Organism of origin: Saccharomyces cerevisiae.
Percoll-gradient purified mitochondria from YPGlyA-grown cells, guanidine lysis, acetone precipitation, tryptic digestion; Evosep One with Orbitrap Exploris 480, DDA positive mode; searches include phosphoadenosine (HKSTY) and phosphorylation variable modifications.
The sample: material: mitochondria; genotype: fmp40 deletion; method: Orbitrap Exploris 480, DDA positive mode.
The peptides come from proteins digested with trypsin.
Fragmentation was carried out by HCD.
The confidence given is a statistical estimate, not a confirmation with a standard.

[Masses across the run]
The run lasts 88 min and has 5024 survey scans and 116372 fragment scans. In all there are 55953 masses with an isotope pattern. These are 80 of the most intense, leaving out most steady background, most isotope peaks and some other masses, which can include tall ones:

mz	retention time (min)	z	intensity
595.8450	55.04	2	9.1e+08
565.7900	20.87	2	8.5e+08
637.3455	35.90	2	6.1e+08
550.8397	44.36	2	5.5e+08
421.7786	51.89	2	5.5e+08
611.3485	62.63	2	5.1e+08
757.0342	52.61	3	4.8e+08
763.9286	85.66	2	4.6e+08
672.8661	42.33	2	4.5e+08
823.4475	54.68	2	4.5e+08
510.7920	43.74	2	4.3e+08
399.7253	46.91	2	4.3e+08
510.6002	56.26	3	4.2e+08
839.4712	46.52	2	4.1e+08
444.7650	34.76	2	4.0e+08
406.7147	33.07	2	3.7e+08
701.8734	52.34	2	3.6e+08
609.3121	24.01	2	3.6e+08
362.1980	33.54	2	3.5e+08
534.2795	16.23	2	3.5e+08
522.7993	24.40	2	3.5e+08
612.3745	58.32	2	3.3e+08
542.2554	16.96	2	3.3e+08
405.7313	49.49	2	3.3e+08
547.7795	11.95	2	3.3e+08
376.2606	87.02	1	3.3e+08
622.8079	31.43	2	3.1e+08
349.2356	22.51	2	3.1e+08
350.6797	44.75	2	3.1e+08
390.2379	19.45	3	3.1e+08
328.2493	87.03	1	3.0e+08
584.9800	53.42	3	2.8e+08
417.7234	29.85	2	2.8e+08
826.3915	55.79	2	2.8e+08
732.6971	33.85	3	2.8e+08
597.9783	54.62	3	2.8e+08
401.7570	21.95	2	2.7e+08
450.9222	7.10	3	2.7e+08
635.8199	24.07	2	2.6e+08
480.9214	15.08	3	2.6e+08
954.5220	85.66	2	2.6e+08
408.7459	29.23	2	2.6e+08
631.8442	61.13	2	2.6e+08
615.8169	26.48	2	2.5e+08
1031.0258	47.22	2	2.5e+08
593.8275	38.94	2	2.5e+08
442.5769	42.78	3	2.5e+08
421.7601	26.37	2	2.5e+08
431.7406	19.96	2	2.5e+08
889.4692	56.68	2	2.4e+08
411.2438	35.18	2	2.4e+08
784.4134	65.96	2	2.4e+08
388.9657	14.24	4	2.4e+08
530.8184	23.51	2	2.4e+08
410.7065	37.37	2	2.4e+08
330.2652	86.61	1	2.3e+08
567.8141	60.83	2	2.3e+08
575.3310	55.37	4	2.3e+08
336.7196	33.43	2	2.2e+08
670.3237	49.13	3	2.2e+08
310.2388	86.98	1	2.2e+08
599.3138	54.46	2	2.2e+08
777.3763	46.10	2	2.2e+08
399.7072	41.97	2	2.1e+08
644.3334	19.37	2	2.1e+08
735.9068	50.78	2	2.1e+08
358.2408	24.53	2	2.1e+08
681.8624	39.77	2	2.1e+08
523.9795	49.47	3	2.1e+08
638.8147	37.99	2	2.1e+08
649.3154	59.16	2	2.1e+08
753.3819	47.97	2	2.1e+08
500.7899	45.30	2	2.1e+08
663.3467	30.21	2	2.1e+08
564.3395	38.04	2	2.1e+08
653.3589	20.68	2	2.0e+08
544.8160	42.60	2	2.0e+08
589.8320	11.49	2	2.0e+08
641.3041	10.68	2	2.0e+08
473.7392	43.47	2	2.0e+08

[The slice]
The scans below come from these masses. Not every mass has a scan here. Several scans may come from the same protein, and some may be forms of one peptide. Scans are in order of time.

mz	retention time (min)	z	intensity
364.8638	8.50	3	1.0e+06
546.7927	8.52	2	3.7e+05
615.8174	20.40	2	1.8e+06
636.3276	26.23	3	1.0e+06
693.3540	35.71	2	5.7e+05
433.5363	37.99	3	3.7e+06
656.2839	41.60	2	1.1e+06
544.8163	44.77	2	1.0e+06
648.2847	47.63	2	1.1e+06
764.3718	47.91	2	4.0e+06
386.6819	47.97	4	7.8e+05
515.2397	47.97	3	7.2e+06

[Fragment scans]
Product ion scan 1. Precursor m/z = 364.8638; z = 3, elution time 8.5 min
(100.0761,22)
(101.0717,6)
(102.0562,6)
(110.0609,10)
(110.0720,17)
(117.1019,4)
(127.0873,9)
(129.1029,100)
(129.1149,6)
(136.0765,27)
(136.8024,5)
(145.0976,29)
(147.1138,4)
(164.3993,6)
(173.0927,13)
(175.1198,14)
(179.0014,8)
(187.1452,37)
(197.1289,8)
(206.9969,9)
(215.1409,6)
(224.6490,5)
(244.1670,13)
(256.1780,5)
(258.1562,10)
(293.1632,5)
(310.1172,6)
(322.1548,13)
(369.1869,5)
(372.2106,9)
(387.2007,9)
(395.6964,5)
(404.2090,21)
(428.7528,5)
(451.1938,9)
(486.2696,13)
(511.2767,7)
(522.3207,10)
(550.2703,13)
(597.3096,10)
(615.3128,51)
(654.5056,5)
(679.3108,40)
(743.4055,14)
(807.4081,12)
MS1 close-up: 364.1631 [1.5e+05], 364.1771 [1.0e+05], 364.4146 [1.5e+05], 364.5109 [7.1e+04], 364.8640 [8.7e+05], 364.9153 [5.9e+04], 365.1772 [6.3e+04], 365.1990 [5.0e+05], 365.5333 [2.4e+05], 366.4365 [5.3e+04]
Match: ATLKEVEM(+15.99)R
Assignment confidence: 0.99
Source protein: ATP synthase subunit gamma, mitochondrial (ATP3, P38077)
Identified fragments: immonium E = 102.0562; immonium R = 129.1149; a2 = 145.0976; b2 = 173.0927; y1 = 175.1198; y2-64 = 258.1562; y2 = 322.1548; y6-64^2 = 372.2106; y3-64 = 387.2007; y6-17^2 = 395.6964; y6^2 = 404.2090; y3 = 451.1938; y4-64 = 486.2696; y8^2 = 511.2767; y4 = 550.2703; y5-64 = 615.3128; y5 = 679.3108; y6-64 = 743.4055; y6 = 807.4081

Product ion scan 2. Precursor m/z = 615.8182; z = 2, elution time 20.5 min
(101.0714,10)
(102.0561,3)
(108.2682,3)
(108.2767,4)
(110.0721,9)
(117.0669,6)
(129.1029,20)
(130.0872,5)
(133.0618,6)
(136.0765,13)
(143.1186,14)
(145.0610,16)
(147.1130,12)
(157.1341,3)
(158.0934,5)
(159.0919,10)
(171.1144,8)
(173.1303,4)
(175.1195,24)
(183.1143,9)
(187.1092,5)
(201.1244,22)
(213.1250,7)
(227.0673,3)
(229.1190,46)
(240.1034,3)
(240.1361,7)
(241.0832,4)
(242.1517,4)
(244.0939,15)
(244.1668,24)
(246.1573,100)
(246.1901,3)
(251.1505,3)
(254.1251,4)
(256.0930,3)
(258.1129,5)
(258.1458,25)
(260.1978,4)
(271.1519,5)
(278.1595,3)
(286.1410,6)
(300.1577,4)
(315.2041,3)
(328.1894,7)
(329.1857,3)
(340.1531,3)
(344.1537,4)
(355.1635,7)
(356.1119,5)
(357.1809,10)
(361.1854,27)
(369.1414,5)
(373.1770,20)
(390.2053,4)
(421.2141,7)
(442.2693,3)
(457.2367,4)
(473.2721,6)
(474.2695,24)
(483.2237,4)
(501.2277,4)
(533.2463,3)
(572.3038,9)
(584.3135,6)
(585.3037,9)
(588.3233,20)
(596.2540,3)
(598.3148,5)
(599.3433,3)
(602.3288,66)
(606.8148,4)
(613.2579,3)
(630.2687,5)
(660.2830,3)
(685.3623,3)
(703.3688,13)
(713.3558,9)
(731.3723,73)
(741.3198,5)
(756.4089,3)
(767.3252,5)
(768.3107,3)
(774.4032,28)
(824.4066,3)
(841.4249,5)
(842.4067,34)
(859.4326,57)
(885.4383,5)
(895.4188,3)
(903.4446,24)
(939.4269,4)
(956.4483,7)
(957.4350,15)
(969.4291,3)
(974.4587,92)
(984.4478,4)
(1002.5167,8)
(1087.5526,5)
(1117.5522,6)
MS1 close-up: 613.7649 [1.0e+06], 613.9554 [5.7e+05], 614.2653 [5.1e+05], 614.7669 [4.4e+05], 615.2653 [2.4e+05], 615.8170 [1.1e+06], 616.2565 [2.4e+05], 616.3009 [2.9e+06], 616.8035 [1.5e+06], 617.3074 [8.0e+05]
Match: LDVEATETGAPK
Assignment confidence: 0.99
Source protein: ATP synthase subunit gamma, mitochondrial (ATP3, P38077)
Identified fragments: immonium E = 102.0561; y1-18 = 129.1029; y1-17 = 130.0872; y1 = 147.1130; a2 = 201.1244; b2 = 229.1190; y2 = 244.1668; y3 = 315.2041; b3 = 328.1894; b4 = 457.2367; y5 = 473.2721; y6-18 = 584.3135; precursor-18^2 = 606.8148; y7-18 = 685.3623; y7 = 703.3688; y8 = 774.4032; y9-18 = 885.4383; y9 = 903.4446; y10 = 1002.5167; y11 = 1117.5522

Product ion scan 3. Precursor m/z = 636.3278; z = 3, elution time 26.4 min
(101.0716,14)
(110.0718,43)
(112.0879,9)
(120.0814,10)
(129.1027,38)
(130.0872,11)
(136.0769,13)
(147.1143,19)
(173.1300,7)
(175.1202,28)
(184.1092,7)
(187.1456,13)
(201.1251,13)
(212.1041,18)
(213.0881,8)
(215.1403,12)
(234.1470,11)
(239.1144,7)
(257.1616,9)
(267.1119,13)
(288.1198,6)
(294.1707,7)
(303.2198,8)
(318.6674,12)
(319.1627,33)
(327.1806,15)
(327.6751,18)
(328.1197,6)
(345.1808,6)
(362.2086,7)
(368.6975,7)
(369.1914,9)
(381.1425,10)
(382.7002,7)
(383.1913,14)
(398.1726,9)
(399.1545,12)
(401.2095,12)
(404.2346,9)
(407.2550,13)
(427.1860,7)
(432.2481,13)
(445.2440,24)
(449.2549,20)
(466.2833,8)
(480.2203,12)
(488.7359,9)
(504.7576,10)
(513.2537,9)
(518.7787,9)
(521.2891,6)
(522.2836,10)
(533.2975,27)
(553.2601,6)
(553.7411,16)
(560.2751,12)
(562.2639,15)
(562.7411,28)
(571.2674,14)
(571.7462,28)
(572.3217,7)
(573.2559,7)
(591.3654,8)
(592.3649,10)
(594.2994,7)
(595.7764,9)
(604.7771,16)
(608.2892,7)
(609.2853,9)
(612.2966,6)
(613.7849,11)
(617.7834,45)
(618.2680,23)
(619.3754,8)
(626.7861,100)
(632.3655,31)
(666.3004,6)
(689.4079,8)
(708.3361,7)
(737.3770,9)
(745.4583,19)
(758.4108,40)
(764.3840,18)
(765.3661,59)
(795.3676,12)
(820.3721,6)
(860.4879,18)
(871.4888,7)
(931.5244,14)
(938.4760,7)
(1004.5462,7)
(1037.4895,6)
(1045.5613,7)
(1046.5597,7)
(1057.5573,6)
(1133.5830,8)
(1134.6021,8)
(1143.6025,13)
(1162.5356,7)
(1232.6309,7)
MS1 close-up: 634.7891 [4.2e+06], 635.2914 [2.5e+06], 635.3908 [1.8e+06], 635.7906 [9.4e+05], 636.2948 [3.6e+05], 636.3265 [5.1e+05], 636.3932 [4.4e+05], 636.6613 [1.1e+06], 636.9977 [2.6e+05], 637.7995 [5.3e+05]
Match: RHLNDQPN(+0.98)ADIVTIGDK
Assignment confidence: 0.55
Also possible: RHLN(+0.98)DQPNADIVTIGDK (0.35); RHLNDQ(+0.98)PNADIVTIGDK (0.05)
Source protein: ATP synthase subunit gamma, mitochondrial (ATP3, P38077)
Identified fragments (first sequence): immonium Q = 101.0716; immonium H = 110.0718; immonium R-17 = 112.0879; y1-18 = 129.1027; y1-17 = 130.0872; y1 = 147.1143; b2 = 294.1707; b5^2 = 318.6674; y3 = 319.1627; b6^2 = 382.7002; internal-PN(+0.98)AD = 399.1545; b3 = 407.2550; y4 = 432.2481; b8-17^2 = 480.2203; b8^2 = 488.7359; b4 = 521.2891; y5 = 533.2975; b10-17^2 = 573.2559; y6 = 632.3655; y7 = 745.4583; b6 = 764.3840; y8 = 860.4879; y9 = 931.5244; y10 = 1046.5597; y11 = 1143.6025; b10 = 1162.5356

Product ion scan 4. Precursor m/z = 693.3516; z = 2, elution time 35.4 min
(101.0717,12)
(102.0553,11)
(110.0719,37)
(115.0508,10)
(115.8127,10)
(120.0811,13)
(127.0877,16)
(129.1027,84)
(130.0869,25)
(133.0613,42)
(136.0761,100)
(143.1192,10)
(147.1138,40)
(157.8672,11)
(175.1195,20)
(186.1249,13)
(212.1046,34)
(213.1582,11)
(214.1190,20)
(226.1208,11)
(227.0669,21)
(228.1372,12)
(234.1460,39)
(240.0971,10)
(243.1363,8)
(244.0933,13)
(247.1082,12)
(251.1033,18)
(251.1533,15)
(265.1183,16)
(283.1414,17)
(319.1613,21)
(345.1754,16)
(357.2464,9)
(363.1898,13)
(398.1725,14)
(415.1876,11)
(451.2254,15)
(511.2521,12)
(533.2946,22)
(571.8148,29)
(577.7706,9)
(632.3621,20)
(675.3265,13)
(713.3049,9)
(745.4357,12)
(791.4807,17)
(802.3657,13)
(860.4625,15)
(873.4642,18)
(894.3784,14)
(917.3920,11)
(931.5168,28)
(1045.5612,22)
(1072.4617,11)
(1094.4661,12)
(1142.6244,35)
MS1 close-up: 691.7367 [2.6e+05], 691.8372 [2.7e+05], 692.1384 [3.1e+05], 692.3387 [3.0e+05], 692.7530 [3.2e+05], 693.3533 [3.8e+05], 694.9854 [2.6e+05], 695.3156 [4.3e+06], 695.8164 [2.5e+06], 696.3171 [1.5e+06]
Match: DQPNADIVTIGDK
Assignment confidence: 0.99
Source protein: ATP synthase subunit gamma, mitochondrial (ATP3, P38077)
Identified fragments: immonium Q = 101.0717; y1-18 = 129.1027; y1-17 = 130.0869; y1 = 147.1138; b2-17 = 227.0669; b2 = 244.0933; internal-PNA = 283.1414; y3 = 319.1613; internal-PNADI = 511.2521; y5 = 533.2946; y11^2 = 571.8148; y6 = 632.3621; y7 = 745.4357; y8 = 860.4625; y9 = 931.5168; y10 = 1045.5612; y11 = 1142.6244

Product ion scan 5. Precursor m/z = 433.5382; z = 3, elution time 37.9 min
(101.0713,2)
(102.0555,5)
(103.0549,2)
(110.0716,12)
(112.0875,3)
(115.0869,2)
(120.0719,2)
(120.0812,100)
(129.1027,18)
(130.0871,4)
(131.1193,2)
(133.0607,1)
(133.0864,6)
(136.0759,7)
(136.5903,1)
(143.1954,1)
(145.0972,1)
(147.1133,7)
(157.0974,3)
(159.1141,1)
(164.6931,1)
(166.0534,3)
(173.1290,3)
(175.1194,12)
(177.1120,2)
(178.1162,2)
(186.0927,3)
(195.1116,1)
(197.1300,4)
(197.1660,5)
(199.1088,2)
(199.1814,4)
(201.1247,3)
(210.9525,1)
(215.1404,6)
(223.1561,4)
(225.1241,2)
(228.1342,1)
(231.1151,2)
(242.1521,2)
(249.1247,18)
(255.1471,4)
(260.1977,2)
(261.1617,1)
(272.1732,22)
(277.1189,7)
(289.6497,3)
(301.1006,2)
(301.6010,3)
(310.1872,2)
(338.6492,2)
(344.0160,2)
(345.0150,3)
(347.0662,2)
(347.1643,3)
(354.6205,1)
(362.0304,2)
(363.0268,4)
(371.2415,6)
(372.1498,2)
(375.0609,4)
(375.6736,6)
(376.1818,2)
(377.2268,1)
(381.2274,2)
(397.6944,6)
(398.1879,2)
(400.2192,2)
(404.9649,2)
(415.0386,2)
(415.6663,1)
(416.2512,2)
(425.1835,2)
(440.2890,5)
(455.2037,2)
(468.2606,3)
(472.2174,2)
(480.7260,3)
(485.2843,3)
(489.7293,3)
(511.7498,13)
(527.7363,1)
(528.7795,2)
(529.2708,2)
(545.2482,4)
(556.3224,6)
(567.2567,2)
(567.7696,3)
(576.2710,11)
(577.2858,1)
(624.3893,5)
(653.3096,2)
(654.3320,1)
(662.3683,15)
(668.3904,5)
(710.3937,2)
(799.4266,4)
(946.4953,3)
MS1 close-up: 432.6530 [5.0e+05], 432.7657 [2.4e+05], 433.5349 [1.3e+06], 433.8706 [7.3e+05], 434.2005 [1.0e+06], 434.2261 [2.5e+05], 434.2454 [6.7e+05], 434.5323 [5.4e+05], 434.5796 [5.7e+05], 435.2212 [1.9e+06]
Match: FEIDTDANVPR with a sodium ion in place of a proton (+21.982 Da); the site is not settled
Assignment confidence: 0.90
Source protein: ATP synthase subunit gamma, mitochondrial (ATP3, P38077)
Identified fragments: immonium E = 102.0555; immonium R-17 = 112.0875; immonium F = 120.0812; y2^2 = 136.5903; y1 = 175.1194; internal-VP = 197.1300; a2 = 249.1247; y2-17 = 255.1471; y2 = 272.1732; b2 = 277.1189; y3 = 371.2415; y7^2 = 397.6944; y8^2 = 455.2037; y4-17 = 468.2606; y4 = 485.2843; y9^2 = 511.7498; y5 = 556.3224; y10^2 = 576.2710

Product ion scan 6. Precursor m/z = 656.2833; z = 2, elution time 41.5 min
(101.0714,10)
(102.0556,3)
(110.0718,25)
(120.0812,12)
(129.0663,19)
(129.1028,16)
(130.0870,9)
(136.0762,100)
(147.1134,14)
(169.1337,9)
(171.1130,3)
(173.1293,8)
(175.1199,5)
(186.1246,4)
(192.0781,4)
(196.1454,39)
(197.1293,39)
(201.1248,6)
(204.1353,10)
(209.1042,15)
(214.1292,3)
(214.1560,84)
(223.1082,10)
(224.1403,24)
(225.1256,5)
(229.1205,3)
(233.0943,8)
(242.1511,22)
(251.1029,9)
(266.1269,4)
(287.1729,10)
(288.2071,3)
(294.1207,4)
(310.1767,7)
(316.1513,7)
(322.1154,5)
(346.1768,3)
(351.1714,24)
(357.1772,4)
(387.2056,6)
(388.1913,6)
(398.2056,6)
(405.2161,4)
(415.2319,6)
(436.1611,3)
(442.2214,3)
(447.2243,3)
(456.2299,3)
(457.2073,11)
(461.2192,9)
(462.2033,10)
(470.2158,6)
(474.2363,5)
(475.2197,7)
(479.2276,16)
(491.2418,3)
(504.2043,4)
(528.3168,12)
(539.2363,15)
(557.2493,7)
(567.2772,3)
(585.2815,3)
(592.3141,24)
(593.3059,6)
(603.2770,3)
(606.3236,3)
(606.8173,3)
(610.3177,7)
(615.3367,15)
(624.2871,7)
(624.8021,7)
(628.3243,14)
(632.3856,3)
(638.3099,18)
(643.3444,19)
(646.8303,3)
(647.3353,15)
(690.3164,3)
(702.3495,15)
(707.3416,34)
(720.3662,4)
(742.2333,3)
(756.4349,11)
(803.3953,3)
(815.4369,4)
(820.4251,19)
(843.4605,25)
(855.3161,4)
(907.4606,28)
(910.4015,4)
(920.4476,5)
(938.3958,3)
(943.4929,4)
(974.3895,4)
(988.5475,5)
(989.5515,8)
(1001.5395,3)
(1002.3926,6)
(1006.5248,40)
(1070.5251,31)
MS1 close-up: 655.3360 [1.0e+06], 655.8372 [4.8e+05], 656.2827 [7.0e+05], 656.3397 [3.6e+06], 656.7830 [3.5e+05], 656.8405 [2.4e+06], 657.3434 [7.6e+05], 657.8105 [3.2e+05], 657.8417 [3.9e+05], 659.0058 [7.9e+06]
Match: M(+15.99)DEAEQLFYK, carrying a sodium ion in place of a proton (+21.982 Da) at an undetermined site
Assignment confidence: 0.25
Source protein: ATP synthase subunit gamma, mitochondrial (ATP3, P38077), if the peptide is right
Identified fragments: immonium Q = 101.0714; immonium E = 102.0556; immonium F = 120.0812; y1-18 = 129.1028; y1-17 = 130.0870; immonium Y = 136.0762; y1 = 147.1134; y2 = 310.1767; b6 = 742.2333; b7 = 855.3161; y7 = 920.4476; a8 = 974.3895; b8 = 1002.3926

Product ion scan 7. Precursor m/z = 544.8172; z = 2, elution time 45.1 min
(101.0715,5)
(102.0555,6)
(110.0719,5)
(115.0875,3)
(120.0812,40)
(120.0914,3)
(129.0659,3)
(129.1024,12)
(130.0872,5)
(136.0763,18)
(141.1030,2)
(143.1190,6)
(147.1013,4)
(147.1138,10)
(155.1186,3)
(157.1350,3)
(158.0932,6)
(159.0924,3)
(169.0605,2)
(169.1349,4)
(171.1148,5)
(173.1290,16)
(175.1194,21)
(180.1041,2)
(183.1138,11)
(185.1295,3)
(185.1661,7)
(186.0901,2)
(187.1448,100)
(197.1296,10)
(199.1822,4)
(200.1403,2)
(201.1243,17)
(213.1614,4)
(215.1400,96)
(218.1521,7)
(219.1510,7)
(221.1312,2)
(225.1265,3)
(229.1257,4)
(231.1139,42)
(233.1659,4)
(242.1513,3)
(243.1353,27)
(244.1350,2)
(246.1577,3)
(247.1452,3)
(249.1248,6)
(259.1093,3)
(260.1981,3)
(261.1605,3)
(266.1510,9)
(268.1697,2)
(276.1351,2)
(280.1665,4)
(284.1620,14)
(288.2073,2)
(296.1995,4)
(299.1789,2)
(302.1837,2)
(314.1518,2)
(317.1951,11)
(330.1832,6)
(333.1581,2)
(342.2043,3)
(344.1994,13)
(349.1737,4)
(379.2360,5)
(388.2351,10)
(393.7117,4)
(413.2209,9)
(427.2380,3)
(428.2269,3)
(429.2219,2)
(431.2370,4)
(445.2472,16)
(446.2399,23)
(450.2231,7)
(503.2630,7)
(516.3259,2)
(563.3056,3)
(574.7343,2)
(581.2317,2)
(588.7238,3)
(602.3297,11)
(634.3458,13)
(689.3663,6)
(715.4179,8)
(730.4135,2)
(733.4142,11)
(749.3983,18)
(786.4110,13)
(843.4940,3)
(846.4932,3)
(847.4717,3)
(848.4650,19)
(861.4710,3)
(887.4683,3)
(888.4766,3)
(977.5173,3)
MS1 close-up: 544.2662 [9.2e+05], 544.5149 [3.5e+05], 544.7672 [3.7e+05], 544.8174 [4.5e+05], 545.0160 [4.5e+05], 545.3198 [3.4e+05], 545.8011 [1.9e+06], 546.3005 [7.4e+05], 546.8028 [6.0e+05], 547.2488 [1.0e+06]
Match: ELIVAITSDK
Assignment confidence: 0.99
Source protein: ATP synthase subunit gamma, mitochondrial (ATP3, P38077)
Identified fragments: a1 = 102.0555; y1-18 = 129.1024; y1-17 = 130.0872; y1 = 147.1138; a2 = 215.1400; b2-18 = 225.1265; b2 = 243.1353; y3 = 349.1737; y4 = 450.2231; y5 = 563.3056; y6 = 634.3458; y7 = 733.4142; y8 = 846.4932
Probable second peptide in the scan: LEVFVDGGVR (2+), giving y1 = 175.1194; b3 = 342.2043; y4 = 388.2351; y5 = 503.2630; y6 = 602.3297; y7 = 749.3983; y8 = 848.4650; y9 = 977.5173

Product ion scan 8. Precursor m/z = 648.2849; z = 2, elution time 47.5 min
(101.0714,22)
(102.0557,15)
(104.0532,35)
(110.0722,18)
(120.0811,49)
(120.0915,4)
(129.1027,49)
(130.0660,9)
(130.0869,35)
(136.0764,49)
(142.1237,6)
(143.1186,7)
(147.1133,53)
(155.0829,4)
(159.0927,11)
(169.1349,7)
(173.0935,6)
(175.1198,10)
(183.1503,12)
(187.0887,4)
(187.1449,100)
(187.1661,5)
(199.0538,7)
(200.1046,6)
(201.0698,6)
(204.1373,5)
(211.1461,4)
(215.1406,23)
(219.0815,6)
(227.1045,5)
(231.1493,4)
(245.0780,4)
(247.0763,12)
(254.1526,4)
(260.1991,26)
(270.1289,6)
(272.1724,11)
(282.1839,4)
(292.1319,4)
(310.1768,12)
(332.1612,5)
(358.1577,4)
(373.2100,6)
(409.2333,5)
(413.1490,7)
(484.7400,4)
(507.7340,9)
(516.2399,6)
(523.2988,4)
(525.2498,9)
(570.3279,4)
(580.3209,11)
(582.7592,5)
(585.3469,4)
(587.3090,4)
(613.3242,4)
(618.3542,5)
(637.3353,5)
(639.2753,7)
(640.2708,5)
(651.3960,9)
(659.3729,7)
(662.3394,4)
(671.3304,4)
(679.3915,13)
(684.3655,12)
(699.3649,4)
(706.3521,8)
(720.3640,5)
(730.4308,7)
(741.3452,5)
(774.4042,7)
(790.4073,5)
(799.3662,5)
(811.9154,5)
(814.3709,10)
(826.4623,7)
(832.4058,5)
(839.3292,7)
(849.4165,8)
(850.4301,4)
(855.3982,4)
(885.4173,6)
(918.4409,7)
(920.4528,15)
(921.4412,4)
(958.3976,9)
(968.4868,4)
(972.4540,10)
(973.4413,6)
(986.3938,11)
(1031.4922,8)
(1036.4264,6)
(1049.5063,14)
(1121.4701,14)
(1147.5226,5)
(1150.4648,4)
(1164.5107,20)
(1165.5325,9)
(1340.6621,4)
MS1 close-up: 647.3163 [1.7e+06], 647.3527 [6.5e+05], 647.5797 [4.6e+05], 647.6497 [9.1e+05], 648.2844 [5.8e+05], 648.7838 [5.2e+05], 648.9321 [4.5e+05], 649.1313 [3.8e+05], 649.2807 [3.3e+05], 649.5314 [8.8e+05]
Match: MDEAEQLFYK, carrying a sodium ion in place of a proton (+21.982 Da) at an undetermined site
Assignment confidence: 0.90
Source protein: ATP synthase subunit gamma, mitochondrial (ATP3, P38077)
Identified fragments: immonium Q = 101.0714; immonium E = 102.0557; immonium M = 104.0532; immonium F = 120.0811; y1-18 = 129.1027; y1-17 = 130.0869; immonium Y = 136.0764; y1 = 147.1133; a2 = 219.0815; b2 = 247.0763; y2 = 310.1768; y8-18^2 = 516.2399; y8^2 = 525.2498; y4 = 570.3279; y9^2 = 582.7592; precursor-18^2 = 639.2753; b7 = 839.3292; y6 = 849.4165; y7 = 920.4528; a8 = 958.3976; b8 = 986.3938; y8-18 = 1031.4922; y8 = 1049.5063; y9 = 1164.5107

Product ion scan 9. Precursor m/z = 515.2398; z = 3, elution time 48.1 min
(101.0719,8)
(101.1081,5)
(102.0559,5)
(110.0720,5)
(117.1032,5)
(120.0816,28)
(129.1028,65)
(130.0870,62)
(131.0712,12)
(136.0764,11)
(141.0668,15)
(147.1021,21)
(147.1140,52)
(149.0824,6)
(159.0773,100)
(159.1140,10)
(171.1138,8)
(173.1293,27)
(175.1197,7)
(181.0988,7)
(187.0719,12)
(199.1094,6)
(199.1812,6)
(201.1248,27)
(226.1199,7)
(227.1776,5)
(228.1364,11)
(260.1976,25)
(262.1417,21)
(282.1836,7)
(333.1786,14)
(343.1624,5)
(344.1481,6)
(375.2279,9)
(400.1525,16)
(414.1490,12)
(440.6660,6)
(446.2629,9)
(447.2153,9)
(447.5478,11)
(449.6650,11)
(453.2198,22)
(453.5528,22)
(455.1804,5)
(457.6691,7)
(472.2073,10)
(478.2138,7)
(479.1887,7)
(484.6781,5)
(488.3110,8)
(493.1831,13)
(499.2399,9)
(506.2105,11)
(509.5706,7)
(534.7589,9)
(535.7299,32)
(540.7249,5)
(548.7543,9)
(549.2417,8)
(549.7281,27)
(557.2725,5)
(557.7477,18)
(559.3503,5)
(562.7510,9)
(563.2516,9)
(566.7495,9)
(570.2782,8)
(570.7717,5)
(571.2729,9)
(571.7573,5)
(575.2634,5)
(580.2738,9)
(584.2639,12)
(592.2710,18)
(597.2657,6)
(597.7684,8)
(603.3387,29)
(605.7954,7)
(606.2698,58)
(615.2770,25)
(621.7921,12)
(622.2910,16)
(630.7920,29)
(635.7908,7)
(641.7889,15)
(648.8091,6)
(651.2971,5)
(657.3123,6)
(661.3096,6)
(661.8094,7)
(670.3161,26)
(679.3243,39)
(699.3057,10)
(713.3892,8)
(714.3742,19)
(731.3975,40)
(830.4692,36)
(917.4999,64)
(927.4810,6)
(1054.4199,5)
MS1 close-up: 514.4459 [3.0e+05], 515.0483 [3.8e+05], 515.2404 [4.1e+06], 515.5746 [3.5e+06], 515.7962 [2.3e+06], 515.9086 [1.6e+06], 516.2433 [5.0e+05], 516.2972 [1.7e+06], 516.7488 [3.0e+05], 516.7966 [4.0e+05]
Match: DAPTFQESALIADK + a calcium ion in place of two protons (+37.947 Da) (site open)
Assignment confidence: 0.90
Source protein: ATP synthase subunit gamma, mitochondrial (ATP3, P38077)
Identified fragments: immonium Q = 101.0719; immonium K = 101.1081; immonium F = 120.0816; y1-18 = 129.1028; y1-17 = 130.0870; y1 = 147.1140; a2 = 159.0773; b2 = 187.0719; y2 = 262.1417; y3 = 333.1786; y4 = 446.2629; y12^3 = 453.2198; y12^3+i = 453.5528; precursor-17^3 = 509.5706; y5 = 559.3503; y10-18^2 = 571.2729; y10-17^2 = 571.7573; y10^2 = 580.2738; y11-18^2 = 621.7921; y11-17^2 = 622.2910; y11^2 = 630.7920; y12-18^2 = 670.3161; y12^2 = 679.3243

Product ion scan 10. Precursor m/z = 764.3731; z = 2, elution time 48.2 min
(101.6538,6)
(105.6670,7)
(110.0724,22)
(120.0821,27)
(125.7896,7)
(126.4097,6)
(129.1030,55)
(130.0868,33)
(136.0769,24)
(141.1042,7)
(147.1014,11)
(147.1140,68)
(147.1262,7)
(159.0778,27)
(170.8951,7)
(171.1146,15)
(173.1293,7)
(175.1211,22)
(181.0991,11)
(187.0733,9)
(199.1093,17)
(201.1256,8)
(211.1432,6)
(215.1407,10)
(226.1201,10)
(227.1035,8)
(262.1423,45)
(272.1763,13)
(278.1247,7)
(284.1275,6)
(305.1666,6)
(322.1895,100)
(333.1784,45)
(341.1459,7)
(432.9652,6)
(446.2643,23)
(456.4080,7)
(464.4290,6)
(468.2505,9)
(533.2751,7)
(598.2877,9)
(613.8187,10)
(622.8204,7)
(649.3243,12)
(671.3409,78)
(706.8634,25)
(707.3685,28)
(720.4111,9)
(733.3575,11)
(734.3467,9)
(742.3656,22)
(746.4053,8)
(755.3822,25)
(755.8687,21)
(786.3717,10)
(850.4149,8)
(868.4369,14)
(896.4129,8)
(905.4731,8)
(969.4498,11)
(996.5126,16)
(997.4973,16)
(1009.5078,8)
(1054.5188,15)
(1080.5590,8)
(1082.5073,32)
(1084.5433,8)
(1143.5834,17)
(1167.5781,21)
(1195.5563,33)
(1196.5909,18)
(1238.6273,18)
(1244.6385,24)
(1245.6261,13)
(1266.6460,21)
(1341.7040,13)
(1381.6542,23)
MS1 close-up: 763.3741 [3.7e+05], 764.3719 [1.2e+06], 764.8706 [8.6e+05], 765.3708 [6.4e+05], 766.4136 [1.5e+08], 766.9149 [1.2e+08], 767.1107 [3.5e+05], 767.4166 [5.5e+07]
Relative to scan 9, the neutral mass is about 15.97 Da lighter. Shared peaks include scan 9's b2, y1, y2, y3 and y4. Moved by the same mass, divided by the ion's charge: that scan's y11^2 to 622.8204, y12^2 to 671.3409.
Match: DAPTFQESALIADK with a sodium ion in place of a proton (+21.982 Da); the site is not settled
Assignment confidence: 0.90
Source protein: ATP synthase subunit gamma, mitochondrial (ATP3, P38077)
Identified fragments: immonium F = 120.0821; y1-18 = 129.1030; y1-17 = 130.0868; y1 = 147.1140; a2 = 159.0778; b2 = 187.0733; y2 = 262.1423; b3 = 284.1275; y3 = 333.1784; y4 = 446.2643; y11-18^2 = 613.8187; y11^2 = 622.8204; y12^2 = 671.3409; y13^2 = 706.8634; y13^2+i = 707.3685; precursor-18^2 = 755.3822; precursor-17^2 = 755.8687; y8 = 868.4369; y9 = 996.5126; b10 = 1082.5073; y10 = 1143.5834; a11 = 1167.5781; b11 = 1195.5563; y11 = 1244.6385; y12 = 1341.7040; b13 = 1381.6542

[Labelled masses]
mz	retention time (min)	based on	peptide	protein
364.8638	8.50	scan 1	ATLKEVEM(+15.99)R	ATP3
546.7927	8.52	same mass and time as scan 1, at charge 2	ATLKEVEM(+15.99)R	ATP3
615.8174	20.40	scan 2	LDVEATETGAPK	ATP3
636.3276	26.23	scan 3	RHLNDQPN(+0.98)ADIVTIGDK (site uncertain)	ATP3
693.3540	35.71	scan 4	DQPNADIVTIGDK	ATP3
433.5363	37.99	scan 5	FEIDTDANVPR, carrying a sodium ion in place of a proton (+21.982 Da) at an undetermined site	ATP3
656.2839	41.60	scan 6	M(+15.99)DEAEQLFYK plus a sodium ion in place of a proton (+21.982 Da), site not determined (only a guess)	ATP3, if the peptide is right
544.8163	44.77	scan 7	ELIVAITSDK	ATP3
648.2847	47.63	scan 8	MDEAEQLFYK with a sodium ion in place of a proton (+21.982 Da) (unlocalised)	ATP3
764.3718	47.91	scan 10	DAPTFQESALIADK and a sodium ion in place of a proton (+21.982 Da), position not fixed by the fragments	ATP3
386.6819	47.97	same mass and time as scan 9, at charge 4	DAPTFQESALIADK and a calcium ion in place of two protons (+37.947 Da), position not fixed by the fragments	ATP3
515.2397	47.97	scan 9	DAPTFQESALIADK and a calcium ion in place of two protons (+37.947 Da), position not fixed by the fragments	ATP3

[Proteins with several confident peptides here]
- Scans 1, 2, 3, 4, 5, 7, 8, 9 and 10: 8 peptides of ATP synthase subunit gamma, mitochondrial (ATP3, P38077). These scans cover residues 34-42, 77-86, 93-114, 130-146, 169-182 and 230-240 of its 311 residues. Scan 6 may belong here too.